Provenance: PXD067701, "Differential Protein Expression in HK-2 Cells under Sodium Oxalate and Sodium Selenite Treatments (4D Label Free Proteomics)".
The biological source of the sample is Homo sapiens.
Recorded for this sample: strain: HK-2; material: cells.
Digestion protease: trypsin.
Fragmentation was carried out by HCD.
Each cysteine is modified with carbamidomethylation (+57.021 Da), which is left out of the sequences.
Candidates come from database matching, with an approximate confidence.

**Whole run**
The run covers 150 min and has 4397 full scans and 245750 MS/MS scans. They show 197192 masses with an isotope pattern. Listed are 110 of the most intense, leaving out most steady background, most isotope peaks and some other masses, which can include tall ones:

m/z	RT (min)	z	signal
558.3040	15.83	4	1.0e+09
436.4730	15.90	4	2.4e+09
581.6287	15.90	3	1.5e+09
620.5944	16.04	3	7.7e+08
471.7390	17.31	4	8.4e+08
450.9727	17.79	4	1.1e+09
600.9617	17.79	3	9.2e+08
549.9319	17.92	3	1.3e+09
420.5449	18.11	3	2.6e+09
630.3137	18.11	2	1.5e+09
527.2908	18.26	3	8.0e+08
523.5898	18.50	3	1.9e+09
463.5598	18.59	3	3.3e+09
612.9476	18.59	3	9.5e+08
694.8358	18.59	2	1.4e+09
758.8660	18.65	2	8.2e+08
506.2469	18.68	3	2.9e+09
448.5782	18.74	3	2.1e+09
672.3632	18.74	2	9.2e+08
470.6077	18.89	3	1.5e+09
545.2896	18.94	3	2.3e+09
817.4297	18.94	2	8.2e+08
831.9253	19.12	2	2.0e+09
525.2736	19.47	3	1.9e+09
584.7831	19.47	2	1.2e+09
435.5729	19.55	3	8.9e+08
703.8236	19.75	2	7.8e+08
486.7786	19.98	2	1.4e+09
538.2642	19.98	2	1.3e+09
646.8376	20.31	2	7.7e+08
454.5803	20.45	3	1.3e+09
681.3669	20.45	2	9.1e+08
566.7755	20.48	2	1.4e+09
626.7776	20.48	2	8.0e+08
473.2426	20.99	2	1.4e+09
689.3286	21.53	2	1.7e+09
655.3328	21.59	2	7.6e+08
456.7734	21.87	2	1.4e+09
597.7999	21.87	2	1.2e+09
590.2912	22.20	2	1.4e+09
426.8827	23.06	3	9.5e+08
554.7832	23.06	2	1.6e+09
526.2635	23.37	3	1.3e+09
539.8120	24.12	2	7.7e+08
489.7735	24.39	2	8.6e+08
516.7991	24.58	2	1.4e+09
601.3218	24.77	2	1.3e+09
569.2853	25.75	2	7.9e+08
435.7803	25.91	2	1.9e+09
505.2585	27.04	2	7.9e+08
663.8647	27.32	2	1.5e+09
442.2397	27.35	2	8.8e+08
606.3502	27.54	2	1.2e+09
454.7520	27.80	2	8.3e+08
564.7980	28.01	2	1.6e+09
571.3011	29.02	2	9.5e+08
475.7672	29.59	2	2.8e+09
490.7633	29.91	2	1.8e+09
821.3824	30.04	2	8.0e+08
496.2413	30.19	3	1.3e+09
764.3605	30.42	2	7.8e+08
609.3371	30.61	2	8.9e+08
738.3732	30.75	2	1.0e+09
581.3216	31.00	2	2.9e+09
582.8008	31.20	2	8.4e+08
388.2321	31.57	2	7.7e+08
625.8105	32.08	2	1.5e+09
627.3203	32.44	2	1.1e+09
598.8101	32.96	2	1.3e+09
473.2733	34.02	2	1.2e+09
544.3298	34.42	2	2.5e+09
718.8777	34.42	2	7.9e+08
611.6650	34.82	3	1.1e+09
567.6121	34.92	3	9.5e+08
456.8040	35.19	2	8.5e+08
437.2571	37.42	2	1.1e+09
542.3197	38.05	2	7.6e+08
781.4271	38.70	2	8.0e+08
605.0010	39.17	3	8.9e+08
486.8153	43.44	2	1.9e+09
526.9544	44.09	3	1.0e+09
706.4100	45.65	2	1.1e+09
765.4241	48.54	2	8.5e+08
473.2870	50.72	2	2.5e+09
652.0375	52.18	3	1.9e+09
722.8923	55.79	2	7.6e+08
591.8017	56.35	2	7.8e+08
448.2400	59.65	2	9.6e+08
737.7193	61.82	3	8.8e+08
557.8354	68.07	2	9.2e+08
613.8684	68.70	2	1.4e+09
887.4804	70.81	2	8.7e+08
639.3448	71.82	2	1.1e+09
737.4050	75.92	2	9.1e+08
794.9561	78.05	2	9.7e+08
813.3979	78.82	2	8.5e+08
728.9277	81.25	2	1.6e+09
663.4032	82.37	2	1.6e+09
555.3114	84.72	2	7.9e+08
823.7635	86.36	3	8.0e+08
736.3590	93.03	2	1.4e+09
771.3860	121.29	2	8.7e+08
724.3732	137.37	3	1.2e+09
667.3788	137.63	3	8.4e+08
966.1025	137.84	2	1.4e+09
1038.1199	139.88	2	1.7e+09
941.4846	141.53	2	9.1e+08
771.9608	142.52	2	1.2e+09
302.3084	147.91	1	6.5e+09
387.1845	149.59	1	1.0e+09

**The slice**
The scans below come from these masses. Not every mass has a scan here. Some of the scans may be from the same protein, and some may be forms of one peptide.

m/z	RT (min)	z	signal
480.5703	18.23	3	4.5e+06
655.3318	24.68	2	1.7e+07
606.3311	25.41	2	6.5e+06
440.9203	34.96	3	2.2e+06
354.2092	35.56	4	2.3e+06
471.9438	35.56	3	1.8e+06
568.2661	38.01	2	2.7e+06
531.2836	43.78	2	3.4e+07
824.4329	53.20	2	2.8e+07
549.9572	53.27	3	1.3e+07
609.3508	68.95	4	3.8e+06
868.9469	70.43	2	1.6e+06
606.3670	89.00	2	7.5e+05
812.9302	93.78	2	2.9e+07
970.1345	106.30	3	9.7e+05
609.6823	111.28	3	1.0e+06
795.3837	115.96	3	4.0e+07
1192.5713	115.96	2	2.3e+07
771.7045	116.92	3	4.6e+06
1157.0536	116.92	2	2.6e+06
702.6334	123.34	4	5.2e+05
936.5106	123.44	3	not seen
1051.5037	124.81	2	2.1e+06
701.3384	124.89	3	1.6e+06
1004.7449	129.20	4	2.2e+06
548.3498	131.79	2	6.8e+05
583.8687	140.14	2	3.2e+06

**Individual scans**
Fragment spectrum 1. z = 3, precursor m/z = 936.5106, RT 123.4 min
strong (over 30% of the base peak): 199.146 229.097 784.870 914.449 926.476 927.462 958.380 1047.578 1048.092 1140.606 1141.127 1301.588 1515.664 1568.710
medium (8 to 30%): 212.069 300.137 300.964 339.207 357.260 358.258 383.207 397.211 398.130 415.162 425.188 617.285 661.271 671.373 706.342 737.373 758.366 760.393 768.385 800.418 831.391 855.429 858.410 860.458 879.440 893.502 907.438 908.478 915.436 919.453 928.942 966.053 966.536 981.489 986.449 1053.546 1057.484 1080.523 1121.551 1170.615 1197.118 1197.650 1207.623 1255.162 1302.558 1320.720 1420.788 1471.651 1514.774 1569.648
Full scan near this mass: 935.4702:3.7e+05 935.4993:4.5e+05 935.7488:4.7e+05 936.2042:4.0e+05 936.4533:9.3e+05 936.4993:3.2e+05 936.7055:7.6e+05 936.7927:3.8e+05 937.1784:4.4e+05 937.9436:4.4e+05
What each peak is: 212.069 b2-NH3, 229.097 b2, 398.130 b4-NH3, 415.162 b4, 671.373 y6, 800.418 y7, 966.053 y17^2, 1047.578 y18^2, 1140.606 y19^2, 1170.615 y10, 1420.788 y12
Interpretation: NNADLWYNLAIVHIELKEPNEALK
Estimated confidence: 90%

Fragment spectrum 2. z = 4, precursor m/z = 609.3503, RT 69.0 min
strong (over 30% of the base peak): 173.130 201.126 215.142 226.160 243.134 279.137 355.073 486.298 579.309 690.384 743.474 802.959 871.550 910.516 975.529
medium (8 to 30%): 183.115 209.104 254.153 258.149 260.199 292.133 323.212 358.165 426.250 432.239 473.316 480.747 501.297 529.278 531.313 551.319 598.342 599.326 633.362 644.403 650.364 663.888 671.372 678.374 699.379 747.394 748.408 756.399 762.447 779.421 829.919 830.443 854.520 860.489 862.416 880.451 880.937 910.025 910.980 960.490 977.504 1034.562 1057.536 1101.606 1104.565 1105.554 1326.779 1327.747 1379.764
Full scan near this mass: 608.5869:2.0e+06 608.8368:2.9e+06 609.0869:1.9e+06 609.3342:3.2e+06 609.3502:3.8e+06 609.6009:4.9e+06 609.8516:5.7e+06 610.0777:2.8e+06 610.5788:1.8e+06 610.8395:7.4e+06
What each peak is: 173.130 a2, 183.115 b2-H2O, 201.126 b2, 254.153 b3-H2O, 258.149 internal-SGI, 279.137 y2, 323.212 internal-PKP, 480.747 y8^2, 529.278 y9^2, 690.384 y12^2, 699.379 b8-H2O, 748.408 y6, 802.959 y14^2, 910.025 y16^2, 960.490 y8, 1057.536 y9, 1379.764 y12
Interpretation: VTASSGITIPKPPKPPDKPLMPY
Estimated confidence: 90%

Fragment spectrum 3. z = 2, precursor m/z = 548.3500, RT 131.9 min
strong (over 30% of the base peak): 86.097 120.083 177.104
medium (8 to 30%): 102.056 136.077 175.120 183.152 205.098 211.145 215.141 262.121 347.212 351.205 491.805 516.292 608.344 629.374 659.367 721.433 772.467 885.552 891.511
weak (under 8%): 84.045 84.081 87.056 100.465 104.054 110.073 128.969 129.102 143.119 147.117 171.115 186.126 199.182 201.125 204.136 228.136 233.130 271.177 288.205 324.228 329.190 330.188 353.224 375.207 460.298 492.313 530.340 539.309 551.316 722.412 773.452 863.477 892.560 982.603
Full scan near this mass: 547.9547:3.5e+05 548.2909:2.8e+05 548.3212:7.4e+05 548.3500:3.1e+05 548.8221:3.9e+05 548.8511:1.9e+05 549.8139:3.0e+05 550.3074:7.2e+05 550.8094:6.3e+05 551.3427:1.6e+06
What each peak is: 84.045 Imm-E-H2O, 86.097 Imm-L/I, 102.056 Imm-E, 175.120 y1, 183.152 a2, 211.145 b2, 271.177 y2-NH3, 288.205 y2, 324.228 b3, 330.188 y5^2, 491.805 y8^2, 530.340 y4, 659.367 y5, 772.467 y6, 885.552 y7, 982.603 y8
Interpretation: LPILEELLR
Estimated confidence: 99%

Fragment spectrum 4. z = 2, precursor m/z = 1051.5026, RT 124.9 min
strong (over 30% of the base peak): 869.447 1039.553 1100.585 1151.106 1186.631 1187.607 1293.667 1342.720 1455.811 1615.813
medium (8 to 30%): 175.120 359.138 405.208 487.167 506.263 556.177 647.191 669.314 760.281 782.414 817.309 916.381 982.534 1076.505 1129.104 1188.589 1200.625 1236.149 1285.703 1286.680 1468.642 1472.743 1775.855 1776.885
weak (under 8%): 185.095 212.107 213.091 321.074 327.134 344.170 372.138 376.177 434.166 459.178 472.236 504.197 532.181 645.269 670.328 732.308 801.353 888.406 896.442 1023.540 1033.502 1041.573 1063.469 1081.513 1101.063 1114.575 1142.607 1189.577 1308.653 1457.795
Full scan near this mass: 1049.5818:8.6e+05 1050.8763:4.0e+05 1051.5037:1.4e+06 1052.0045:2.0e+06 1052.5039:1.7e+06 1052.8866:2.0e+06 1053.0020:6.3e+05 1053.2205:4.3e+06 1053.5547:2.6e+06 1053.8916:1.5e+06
What each peak is: 175.120 y1, 185.095 a2, 212.107 internal-PN, 213.091 b2, 321.074 internal-CC, 327.134 b3, 372.138 internal-PNC, 405.208 y3, 487.167 b4, 506.263 y4, 647.191 b5, 669.314 y5, 760.281 b6, 782.414 y6, 817.309 b7, 869.447 y7, 916.381 b8, 982.534 y8, 1039.553 y9, 1186.631 y10, 1285.703 y11, 1342.720 y12, 1455.811 y13, 1615.813 y14, 1775.855 y15
Interpretation: DPNCCLGVFGLSLYTTER
Estimated confidence: 99%

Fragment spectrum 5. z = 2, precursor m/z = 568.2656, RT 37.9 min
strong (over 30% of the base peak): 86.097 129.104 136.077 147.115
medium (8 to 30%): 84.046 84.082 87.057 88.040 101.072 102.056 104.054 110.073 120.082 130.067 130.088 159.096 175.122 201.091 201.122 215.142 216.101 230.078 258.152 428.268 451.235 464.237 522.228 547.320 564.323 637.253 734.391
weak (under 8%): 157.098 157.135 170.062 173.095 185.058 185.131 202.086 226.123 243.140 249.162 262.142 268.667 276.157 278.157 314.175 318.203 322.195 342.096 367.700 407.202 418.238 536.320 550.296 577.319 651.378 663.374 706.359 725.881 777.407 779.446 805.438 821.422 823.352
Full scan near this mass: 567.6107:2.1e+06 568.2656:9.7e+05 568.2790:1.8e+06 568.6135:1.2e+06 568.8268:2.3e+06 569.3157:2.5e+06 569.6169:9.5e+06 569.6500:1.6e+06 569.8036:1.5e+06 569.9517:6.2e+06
What each peak is: 84.046 Imm-E-H2O, 84.082 Imm-K-NH3, 86.097 Imm-L/I, 87.057 Imm-N, 88.040 a1, 102.056 Imm-E, 104.054 Imm-M, 129.104 y1-H2O, 130.088 y1-NH3, 147.115 y1, 159.096 Imm-W, 202.086 a2, 230.078 b2, 278.157 y2, 314.175 internal-AEI, 342.096 b3-NH3, 464.237 y3, 577.319 y4, 706.359 y5, 777.407 y6
Interpretation: DNEAEIWMK
Estimated confidence: 99%

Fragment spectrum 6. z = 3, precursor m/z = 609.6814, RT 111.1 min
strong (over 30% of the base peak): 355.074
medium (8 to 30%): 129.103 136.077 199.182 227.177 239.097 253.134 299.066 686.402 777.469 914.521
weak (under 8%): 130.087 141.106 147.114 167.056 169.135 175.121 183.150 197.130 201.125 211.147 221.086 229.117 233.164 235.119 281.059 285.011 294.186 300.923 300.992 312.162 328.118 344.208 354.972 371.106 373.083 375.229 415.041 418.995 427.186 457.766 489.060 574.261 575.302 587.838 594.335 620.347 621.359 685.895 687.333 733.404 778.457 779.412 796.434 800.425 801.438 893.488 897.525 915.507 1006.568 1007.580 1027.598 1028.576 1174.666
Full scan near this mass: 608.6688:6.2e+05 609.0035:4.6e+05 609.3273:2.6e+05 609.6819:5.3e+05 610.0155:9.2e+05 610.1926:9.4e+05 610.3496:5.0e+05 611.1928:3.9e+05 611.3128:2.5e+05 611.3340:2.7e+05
What each peak is: 129.103 y1-H2O, 130.087 y1-NH3, 147.114 y1, 199.182 a2, 227.177 b2, 294.186 y2, 457.766 y8^2, 587.838 y10^2, 685.895 y12^2, 686.402 y12^2 iso1, 800.425 b7, 914.521 y8, 1027.598 y9, 1174.666 y10
Interpretation: LLDDPVFIHPSSVLFK
Estimated confidence: 90%

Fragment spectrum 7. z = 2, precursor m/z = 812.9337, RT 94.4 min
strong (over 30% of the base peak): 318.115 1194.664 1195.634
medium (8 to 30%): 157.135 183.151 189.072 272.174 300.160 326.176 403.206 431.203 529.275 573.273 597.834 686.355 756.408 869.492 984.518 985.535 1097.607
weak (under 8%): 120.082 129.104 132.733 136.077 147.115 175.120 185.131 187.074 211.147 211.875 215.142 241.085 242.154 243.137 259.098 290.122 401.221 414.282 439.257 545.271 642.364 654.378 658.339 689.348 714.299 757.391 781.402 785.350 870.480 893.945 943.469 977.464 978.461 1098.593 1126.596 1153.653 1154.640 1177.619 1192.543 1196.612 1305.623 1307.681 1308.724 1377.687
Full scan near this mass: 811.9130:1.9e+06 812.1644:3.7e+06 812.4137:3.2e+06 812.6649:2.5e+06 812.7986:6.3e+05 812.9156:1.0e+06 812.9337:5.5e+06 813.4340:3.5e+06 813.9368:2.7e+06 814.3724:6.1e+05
What each peak is: 175.120 y1, 183.151 internal-LP-CO, 187.074 internal-GE, 189.072 b2, 211.147 internal-LP, 215.142 internal-EL-CO, 242.154 internal-IQ, 243.137 internal-EL, 272.174 y2, 290.122 a3, 300.160 internal-GEL, 318.115 b3, 326.176 internal-PLD, 401.221 y3, 403.206 a4, 431.203 b4, 439.257 internal-LPLD, 529.275 y4, 597.834 y10^2, 642.364 y5, 654.378 y11^2, 756.408 y6, 869.492 y7, 984.518 y8, 1097.607 y9, 1177.619 y10-NH3, 1194.664 y10
Interpretation: MGELPLDINIQEPR
Estimated confidence: 99%

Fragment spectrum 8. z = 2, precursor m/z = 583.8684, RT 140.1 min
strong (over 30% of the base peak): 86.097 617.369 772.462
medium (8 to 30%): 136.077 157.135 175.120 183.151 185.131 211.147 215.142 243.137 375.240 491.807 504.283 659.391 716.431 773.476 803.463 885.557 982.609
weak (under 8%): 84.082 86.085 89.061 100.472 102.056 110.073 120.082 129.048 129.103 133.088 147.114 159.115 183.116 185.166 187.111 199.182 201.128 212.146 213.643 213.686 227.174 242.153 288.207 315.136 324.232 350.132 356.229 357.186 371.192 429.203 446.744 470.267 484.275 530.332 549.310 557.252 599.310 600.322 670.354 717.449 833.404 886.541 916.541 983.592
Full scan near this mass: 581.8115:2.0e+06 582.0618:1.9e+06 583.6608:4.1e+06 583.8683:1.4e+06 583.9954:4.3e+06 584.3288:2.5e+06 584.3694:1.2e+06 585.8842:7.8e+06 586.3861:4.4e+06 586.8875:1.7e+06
Against scan 3, the neutral mass is about 71.04 Da heavier. The peaks in common include scan 3's y1, y2, y4, y6, y7, y8 and y8^2.
What each peak is: 86.097 Imm-L/I, 102.056 Imm-E, 157.135 a2, 175.120 y1, 185.131 b2, 288.207 y2, 324.232 internal-LPI, 491.807 y8^2, 530.332 y4, 659.391 y5, 772.462 y6, 885.557 y7, 982.609 y8
Interpretation: ALPILEELLR
Estimated confidence: 99%

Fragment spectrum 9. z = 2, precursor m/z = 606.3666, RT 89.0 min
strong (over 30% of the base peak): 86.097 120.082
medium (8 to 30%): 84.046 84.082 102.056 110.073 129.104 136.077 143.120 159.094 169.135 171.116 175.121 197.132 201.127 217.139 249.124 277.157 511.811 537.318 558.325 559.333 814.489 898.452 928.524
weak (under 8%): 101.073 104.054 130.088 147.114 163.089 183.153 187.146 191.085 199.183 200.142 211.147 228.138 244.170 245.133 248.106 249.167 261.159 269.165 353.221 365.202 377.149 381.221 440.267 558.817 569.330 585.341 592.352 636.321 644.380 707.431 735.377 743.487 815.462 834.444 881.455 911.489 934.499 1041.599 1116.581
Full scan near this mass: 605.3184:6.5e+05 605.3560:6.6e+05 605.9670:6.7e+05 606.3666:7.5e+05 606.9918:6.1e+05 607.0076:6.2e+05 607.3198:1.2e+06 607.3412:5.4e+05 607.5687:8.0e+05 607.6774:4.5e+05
What each peak is: 84.046 Imm-E-H2O, 86.097 Imm-L/I, 102.056 Imm-E, 143.120 a2, 171.116 b2, 175.121 y1, 381.221 b4-NH3, 644.380 y5, 814.489 y7, 911.489 y8-NH3, 928.524 y8, 1041.599 y9
Interpretation: VALNGLENILR
Estimated confidence: 90%

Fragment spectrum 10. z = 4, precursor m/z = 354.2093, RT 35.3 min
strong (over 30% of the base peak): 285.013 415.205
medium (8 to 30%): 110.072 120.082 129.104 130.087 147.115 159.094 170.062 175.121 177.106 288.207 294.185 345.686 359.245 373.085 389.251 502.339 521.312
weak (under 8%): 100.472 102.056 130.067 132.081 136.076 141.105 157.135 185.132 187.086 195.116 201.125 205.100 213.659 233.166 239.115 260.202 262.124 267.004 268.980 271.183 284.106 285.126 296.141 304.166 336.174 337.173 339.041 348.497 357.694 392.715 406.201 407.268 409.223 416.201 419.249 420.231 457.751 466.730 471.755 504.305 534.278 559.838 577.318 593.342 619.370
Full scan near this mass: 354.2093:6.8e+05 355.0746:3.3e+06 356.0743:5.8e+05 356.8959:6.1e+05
What each peak is: 110.072 Imm-H, 175.121 y1, 271.183 y2-NH3, 288.207 y2, 296.141 b3, 336.174 internal-THP, 357.694 b7^2, 359.245 y3, 406.201 b8-H2O^2, 415.205 b8^2, 419.249 y7^2, 471.755 b9^2, 534.278 internal-PAIHD, 559.838 y10^2, 577.318 b6, 619.370 y11-H2O^2
Interpretation: GTHPAIHDILALR
Estimated confidence: 99%

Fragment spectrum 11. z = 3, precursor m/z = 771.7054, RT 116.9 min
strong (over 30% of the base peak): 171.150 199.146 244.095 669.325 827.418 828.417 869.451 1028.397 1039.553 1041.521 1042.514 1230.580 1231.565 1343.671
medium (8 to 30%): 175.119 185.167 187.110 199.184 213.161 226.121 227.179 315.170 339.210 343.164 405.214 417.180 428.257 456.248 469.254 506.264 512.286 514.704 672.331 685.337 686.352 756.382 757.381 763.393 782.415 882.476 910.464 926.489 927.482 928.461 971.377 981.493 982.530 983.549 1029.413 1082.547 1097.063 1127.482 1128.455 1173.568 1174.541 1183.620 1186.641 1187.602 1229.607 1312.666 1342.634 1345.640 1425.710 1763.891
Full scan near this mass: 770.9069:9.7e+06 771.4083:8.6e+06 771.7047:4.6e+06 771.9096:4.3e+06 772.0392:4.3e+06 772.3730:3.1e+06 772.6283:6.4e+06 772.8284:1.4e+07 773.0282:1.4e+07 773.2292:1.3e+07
Against scan 4, the neutral mass is about 211.10 Da heavier. The peaks in common include that scan's y3, y4, y5, y6, y7, y8, y9 and y10. Shifted by that mass: scan 4's b6 to 971.377 (b8 here), b7 to 1028.397 (b9 here), b8 to 1127.482 (b10 here).
What each peak is: 175.119 y1, 405.214 y3, 506.264 y4, 669.325 y5, 782.415 y6, 869.451 y7, 971.377 b8, 982.530 y8, 1028.397 b9, 1039.553 y9, 1042.514 y18-H2O^2, 1127.482 b10, 1186.641 y10
Interpretation: NPDPNCCLGVFGLSLYTTER
Estimated confidence: 99%

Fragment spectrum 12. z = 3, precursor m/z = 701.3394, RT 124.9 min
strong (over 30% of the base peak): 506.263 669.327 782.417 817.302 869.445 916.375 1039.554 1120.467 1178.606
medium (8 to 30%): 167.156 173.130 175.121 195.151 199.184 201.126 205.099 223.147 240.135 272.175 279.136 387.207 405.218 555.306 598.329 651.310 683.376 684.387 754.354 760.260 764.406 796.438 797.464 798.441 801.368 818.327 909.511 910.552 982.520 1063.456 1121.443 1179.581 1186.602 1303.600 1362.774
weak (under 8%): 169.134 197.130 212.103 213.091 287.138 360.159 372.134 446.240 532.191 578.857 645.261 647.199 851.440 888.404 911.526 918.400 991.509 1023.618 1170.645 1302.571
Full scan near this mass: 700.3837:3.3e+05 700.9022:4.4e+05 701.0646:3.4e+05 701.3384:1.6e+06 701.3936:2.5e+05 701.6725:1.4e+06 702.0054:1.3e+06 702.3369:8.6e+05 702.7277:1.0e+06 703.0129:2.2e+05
Same neutral mass as scan 4, in a different charge state and at about the same time. Recurring here: scan 4's y1, y3, y4, y5, y6, y7, y8 and y9.
What each peak is: 173.130 internal-LS-CO, 175.121 y1, 201.126 internal-LS, 205.099 internal-FG, 213.091 b2, 287.138 y2-NH3, 372.134 internal-PNC, 387.207 y3-H2O, 405.218 y3, 506.263 y4, 647.199 b5, 651.310 y5-H2O, 669.327 y5, 764.406 y6-H2O, 782.417 y6, 817.302 b7, 851.440 y7-H2O, 869.445 y7, 916.375 b8, 982.520 y8, 1039.554 y9, 1063.456 b9, 1120.467 b10, 1186.602 y10, 1302.571 b12-H2O
Interpretation: DPNCCLGVFGLSLYTTER
Estimated confidence: 99%

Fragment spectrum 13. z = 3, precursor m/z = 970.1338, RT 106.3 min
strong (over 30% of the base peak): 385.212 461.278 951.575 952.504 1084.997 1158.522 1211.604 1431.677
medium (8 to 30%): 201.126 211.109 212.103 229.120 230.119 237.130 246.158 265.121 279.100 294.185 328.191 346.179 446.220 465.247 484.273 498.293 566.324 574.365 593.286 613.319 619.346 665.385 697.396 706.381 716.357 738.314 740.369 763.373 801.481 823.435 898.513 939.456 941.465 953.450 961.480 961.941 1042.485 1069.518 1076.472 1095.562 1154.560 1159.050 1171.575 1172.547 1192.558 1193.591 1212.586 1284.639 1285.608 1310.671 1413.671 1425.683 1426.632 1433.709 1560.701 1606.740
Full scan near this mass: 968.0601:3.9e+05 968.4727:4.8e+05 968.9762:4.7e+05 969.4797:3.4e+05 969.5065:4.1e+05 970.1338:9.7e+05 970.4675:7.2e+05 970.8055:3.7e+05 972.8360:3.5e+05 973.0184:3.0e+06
What each peak is: 201.126 b2, 294.185 y2, 346.179 b3-H2O, 593.286 b5, 619.346 y5, 706.381 y6, 716.357 y12^2, 738.314 internal-PNSFYE, 740.369 b6, 1069.518 y9, 1076.472 y18-NH3^2, 1084.997 y18^2, 1158.522 y19^2, 1413.671 y12-H2O, 1431.677 y12
Interpretation: ISYTQFPNSFYEPHQDFTSPDIFK
Estimated confidence: 90%

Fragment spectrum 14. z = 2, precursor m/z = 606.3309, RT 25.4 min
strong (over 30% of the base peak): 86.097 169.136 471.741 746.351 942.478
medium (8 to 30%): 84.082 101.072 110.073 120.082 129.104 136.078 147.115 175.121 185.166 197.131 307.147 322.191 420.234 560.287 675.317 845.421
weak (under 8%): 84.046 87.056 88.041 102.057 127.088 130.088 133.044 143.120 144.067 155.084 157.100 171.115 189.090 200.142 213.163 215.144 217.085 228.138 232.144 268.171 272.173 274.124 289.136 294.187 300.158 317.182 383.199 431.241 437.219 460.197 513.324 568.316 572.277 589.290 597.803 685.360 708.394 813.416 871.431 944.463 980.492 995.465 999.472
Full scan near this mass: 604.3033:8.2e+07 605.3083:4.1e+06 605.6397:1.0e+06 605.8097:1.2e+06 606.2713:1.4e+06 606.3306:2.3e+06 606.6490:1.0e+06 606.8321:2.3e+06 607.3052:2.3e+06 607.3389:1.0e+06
What each peak is: 84.046 Imm-E-H2O, 86.097 Imm-L/I, 88.041 Imm-D, 101.072 Imm-Q, 102.057 Imm-E, 129.104 a2, 143.120 internal-GI-CO, 157.100 b2, 169.136 internal-PV-CO, 171.115 internal-GI, 175.121 y1, 197.131 internal-PV, 268.171 internal-GIP, 383.199 internal-PVAD, 431.241 y4, 471.741 y9^2, 560.287 y5, 675.317 y6, 746.351 y7, 845.421 y8, 942.478 y9
Interpretation: VGIPVADEAGQR
Estimated confidence: 99%

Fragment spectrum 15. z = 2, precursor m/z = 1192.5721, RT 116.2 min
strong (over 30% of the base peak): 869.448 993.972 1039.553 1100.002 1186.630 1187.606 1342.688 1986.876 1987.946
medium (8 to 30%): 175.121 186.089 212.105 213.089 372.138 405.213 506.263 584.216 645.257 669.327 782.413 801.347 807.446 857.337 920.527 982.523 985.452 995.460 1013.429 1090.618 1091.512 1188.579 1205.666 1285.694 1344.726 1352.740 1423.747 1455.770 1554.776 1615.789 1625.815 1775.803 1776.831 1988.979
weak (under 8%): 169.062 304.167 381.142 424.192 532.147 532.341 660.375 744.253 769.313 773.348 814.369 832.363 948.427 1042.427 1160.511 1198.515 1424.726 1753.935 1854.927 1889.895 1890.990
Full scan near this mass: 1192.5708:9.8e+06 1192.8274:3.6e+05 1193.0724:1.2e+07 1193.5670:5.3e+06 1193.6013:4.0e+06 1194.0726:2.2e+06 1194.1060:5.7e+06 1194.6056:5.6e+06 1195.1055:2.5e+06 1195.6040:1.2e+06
Compared with scan 11, this peptide measures about 71.04 Da heavier. Recurring here: that scan's y3, y4, y5, y6, y7, y8, y9 and y10. Shifted by that mass: that scan's b8 to 1042.427 (b9 here), b10 to 1198.515 (b11 here).
What each peak is: 169.062 b2-NH3, 175.121 y1, 186.089 b2, 212.105 internal-NP, 213.089 internal-PD, 304.167 y2, 372.138 internal-PNC, 381.142 b4-NH3, 405.213 y3, 506.263 y4, 584.216 internal-PDPNC, 645.257 internal-PNCCL, 669.327 y5, 744.253 internal-PDPNCC, 769.313 b7, 782.413 y6, 869.448 y7, 982.523 y8, 985.452 y17-NH3^2, 993.972 y17^2, 1039.553 y9, 1042.427 b9, 1091.512 y19-NH3^2, 1100.002 y19^2, 1186.630 y10, 1198.515 b11, 1285.694 y11, 1342.688 y12, 1455.770 y13, 1615.789 y14, 1889.895 y16
Interpretation: ANPDPNCCLGVFGLSLYTTER
Estimated confidence: 99%

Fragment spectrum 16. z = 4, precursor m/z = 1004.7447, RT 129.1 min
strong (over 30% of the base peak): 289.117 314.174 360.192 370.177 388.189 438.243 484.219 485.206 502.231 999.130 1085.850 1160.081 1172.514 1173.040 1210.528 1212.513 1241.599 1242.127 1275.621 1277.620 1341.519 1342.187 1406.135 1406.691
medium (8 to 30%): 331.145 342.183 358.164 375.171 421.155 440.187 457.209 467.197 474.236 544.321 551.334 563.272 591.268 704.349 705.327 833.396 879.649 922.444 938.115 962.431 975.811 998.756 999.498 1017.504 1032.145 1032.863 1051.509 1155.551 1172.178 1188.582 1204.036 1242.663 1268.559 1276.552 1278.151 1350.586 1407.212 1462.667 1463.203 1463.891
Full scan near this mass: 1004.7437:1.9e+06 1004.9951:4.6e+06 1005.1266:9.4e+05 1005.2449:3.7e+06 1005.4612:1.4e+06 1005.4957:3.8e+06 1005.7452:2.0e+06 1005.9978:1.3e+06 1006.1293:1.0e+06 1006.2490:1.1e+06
What each peak is: 289.117 b4, 331.145 internal-CGL, 360.192 a5, 370.177 b5-H2O, 375.171 internal-NPY, 388.189 b5, 421.155 internal-PYC, 438.243 y3, 474.236 a6, 484.219 b6-H2O, 485.206 b6-NH3, 502.231 b6, 551.334 y4, 591.268 internal-PYCGL, 704.349 internal-PYCGLI, 1017.504 y16^2, 1032.145 b28^3, 1051.509 y8, 1160.081 y19^2, 1188.582 y9, 1241.599 y20^2, 1275.621 y10, 1406.135 b26-NH3^2
Interpretation: SGSGVNPYCGLIEEAYGLDKIEFLQSHENQEIYQK
Estimated confidence: 90%

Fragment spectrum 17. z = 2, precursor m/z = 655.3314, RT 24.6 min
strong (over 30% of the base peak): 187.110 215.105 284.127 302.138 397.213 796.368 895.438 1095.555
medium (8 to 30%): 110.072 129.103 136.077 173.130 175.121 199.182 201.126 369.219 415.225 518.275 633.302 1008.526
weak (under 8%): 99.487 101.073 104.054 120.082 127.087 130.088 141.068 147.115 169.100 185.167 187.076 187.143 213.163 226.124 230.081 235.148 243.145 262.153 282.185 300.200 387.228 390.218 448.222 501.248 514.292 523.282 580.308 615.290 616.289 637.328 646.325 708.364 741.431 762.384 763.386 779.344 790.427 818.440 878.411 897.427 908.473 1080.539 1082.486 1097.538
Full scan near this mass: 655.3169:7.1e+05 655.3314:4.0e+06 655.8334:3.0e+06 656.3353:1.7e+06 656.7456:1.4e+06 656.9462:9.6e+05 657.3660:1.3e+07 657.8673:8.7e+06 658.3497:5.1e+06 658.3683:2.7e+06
What each peak is: 101.073 Imm-Q, 136.077 Imm-Y, 173.130 internal-SI-CO, 175.121 y1, 185.167 internal-IV-CO, 187.110 a2, 201.126 internal-SI, 213.163 internal-IV, 215.105 b2, 262.153 y2, 284.127 b3-H2O, 302.138 b3, 387.228 a4, 390.218 y3, 397.213 b4-H2O, 415.225 b4, 448.222 y7^2, 501.248 y4-NH3, 514.292 b5, 518.275 y4, 615.290 y5-H2O, 633.302 y5, 646.325 precursor-H2O^2, 779.344 y6-NH3, 796.368 y6, 878.411 y7-NH3, 895.438 y7, 1008.526 y8, 1095.555 y9
Interpretation: DVSIVYDQQSR
Estimated confidence: 99%

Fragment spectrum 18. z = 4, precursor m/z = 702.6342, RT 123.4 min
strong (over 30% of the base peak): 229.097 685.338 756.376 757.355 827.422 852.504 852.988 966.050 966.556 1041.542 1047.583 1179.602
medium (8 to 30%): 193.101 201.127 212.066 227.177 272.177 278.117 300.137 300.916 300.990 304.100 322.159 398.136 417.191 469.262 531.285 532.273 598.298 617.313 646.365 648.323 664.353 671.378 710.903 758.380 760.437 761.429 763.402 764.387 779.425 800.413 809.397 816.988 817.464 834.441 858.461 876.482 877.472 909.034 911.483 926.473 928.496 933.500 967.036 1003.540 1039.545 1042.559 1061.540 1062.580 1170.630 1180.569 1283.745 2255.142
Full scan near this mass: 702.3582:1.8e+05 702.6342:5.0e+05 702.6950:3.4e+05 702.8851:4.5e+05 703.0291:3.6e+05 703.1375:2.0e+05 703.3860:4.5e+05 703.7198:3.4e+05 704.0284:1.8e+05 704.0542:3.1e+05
Same neutral mass as scan 1, in a different charge state and at about the same time. Recurring here: scan 1's b2, y6, y7, y10, y17^2 and y18^2.
What each peak is: 212.066 b2-NH3, 229.097 b2, 300.137 b3, 398.136 b4-NH3, 671.378 y6, 710.903 y12^2, 760.437 y13^2, 800.413 y7, 816.988 y14^2, 852.504 y15^2, 909.034 y16^2, 911.483 y8-NH3, 928.496 y8, 966.050 y17^2, 966.556 y17^2 iso1, 1047.583 y18^2, 1170.630 y10, 1283.745 y11
Interpretation: NNADLWYNLAIVHIELKEPNEALK
Estimated confidence: 99%

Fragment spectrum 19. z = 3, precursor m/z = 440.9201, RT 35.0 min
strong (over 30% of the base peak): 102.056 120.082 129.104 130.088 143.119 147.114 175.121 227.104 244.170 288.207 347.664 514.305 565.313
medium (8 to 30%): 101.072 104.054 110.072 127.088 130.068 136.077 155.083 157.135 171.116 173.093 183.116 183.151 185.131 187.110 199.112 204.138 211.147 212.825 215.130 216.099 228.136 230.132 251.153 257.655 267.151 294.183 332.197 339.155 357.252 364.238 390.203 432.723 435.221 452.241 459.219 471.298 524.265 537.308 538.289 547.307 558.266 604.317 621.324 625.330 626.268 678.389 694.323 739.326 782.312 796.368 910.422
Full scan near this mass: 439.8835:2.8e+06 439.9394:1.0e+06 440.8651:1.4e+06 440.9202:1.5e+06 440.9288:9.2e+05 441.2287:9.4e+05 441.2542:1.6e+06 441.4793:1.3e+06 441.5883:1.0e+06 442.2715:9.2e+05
What each peak is: 102.056 Imm-E, 110.072 Imm-H, 175.121 y1, 251.153 b2, 257.655 y4^2, 288.207 y2, 364.238 b3, 514.305 y4, 547.307 b5-H2O, 565.313 b5, 604.317 y10^2, 625.330 y5-H2O, 678.389 b6
Interpretation: IHISNLEPELR
Estimated confidence: 99%

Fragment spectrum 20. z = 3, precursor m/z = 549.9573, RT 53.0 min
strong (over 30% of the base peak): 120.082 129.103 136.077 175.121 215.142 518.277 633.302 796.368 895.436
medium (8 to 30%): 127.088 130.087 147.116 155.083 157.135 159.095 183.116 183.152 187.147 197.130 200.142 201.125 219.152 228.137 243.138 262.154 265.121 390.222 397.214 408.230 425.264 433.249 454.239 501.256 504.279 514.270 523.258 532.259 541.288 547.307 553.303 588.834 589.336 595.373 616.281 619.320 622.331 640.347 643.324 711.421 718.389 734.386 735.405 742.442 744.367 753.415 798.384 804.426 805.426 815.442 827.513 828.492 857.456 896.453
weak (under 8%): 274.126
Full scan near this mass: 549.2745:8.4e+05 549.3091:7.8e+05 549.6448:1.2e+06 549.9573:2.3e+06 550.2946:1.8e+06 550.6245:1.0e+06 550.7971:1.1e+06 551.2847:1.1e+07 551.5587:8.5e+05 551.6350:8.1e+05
Relative to scan 17, this peptide measures about 338.20 Da heavier. The peaks in common include that scan's y1, y2, y4, y5, y6 and y7. Shifted by that mass: scan 17's b2 to 553.303 (b6 here), b4 to 753.415 (b8 here).
What each peak is: 127.088 a2, 136.077 Imm-Y, 155.083 b2, 175.121 y1, 262.154 y2, 397.214 internal-PIAD, 454.239 b5, 518.277 y4, 553.303 b6, 616.281 y5-NH3, 622.331 b7-H2O, 633.302 y5, 735.405 b8-H2O, 753.415 b8, 796.368 y6, 895.436 y7
Interpretation: GPIADVSIVYDQQSR
Estimated confidence: 99%

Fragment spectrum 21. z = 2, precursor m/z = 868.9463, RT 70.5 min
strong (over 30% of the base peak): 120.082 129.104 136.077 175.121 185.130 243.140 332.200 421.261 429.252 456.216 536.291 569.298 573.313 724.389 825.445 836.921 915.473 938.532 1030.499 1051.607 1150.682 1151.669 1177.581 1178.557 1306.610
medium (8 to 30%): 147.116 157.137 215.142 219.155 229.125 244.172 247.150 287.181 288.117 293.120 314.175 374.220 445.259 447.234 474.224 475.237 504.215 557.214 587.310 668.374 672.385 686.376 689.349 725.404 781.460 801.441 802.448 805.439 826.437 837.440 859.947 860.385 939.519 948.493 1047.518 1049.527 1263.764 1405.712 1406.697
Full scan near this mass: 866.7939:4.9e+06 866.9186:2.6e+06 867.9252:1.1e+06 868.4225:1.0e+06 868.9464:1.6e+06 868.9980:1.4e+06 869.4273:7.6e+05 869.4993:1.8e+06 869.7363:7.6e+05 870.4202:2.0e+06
What each peak is: 120.082 Imm-F, 157.137 a2, 175.121 y1, 185.130 b2, 332.200 b3, 374.220 y4, 445.259 y5, 573.313 y6, 672.385 y7, 801.441 y8, 859.947 precursor-H2O^2, 915.473 y9, 1030.499 y10, 1177.581 y11, 1306.610 y12, 1405.712 y13
Interpretation: IAFVEFDNEVQAGAAR
Estimated confidence: 99%

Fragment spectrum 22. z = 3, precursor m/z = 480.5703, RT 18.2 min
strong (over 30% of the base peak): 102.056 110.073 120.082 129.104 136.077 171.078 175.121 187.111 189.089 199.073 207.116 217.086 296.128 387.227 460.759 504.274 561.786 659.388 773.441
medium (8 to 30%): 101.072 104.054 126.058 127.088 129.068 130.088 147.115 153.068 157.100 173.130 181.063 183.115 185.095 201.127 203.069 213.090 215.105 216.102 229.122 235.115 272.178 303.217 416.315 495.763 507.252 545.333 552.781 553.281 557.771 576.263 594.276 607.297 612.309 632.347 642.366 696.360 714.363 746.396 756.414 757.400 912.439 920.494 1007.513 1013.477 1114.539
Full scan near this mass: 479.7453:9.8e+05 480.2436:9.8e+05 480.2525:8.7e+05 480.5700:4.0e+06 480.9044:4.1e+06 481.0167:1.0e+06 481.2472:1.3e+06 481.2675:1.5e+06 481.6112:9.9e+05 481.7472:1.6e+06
What each peak is: 102.056 a1, 120.082 Imm-F, 175.121 y1, 189.089 a2, 199.073 b2-H2O, 203.069 internal-DS, 217.086 b2, 303.217 y2, 387.227 y6^2, 460.759 y7^2, 495.763 y8-NH3^2, 504.274 y8^2, 545.333 y4, 552.781 y9-H2O^2, 553.281 y9-NH3^2, 561.786 y9^2, 612.309 y10^2, 642.366 y5-NH3, 659.388 y5, 756.414 y6-NH3, 773.441 y6, 920.494 y7, 1007.513 y8
Interpretation: ESTDSFNNELKR
Estimated confidence: 99%

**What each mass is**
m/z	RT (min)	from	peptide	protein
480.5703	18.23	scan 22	ESTDSFNNELKR	SMARCE1
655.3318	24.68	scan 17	DVSIVYDQQSR	TRA2B
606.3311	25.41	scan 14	VGIPVADEAGQR	SFXN3
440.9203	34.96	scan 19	IHISNLEPELR	SFXN3
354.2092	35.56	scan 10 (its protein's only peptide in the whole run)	GTHPAIHDILALR	LETMD1 (rests on one peptide)
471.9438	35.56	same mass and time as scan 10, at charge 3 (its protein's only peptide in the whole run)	GTHPAIHDILALR	LETMD1 (rests on one peptide)
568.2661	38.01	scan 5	DNEAEIWMK	TMTC3
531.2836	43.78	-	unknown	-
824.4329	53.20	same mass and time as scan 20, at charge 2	GPIADVSIVYDQQSR	TRA2B
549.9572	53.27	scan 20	GPIADVSIVYDQQSR	TRA2B
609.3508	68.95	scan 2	VTASSGITIPKPPKPPDKPLMPY	SMARCE1
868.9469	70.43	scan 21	IAFVEFDNEVQAGAAR	SNRPA
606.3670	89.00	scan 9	VALNGLENILR	KPNA6 (or a close relative)
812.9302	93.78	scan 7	MGELPLDINIQEPR	SFXN3
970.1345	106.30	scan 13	ISYTQFPNSFYEPHQDFTSPDIFK	VRK2
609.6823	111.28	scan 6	LLDDPVFIHPSSVLFK	DHX37
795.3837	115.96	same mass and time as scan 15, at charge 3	ANPDPNCCLGVFGLSLYTTER	TRA2B
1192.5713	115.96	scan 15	ANPDPNCCLGVFGLSLYTTER	TRA2B
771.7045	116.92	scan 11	NPDPNCCLGVFGLSLYTTER	TRA2B
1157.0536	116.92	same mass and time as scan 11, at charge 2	NPDPNCCLGVFGLSLYTTER	TRA2B
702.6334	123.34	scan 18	NNADLWYNLAIVHIELKEPNEALK	TMTC3
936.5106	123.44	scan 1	NNADLWYNLAIVHIELKEPNEALK	TMTC3
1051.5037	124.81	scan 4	DPNCCLGVFGLSLYTTER	TRA2B
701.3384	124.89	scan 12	DPNCCLGVFGLSLYTTER	TRA2B
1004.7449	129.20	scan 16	SGSGVNPYCGLIEEAYGLDKIEFLQSHENQEIYQK	KPNA6
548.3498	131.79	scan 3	LPILEELLR	TMTC3
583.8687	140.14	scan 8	ALPILEELLR	TMTC3

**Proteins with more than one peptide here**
- Scans 1, 3, 5, 8 and 18: 4 peptides of Protein O-mannosyl-transferase TMTC3 (TMTC3, Q6ZXV5). These scans cover residues 595-618, 685-693 and 722-731 of its 915 residues.
- Scans 2 and 22: 2 peptides of SWI/SNF-related matrix-associated actin-dependent regulator of chromatin subfamily E member 1 (SMARCE1, Q969G3). These scans cover residues 51-73 and 261-272 of its 411 residues.
- Scans 4, 11, 12, 15, 17 and 20: 5 peptides of Transformer-2 protein homolog beta (TRA2B, P62995). These scans cover residues 112-132 and 142-156 of its 288 residues.
- Scans 7, 14 and 19: 3 peptides of Sideroflexin-3 (SFXN3, Q9BWM7). These scans cover residues 1-14, 202-213 and 292-302 of its 321 residues.
- Scans 9 and 16: 2 peptides of Importin subunit alpha-7 (KPNA6, O60684). These scans cover residues 440-450 and 459-493 of its 536 residues. 1 of the peptides could also come from a close relative.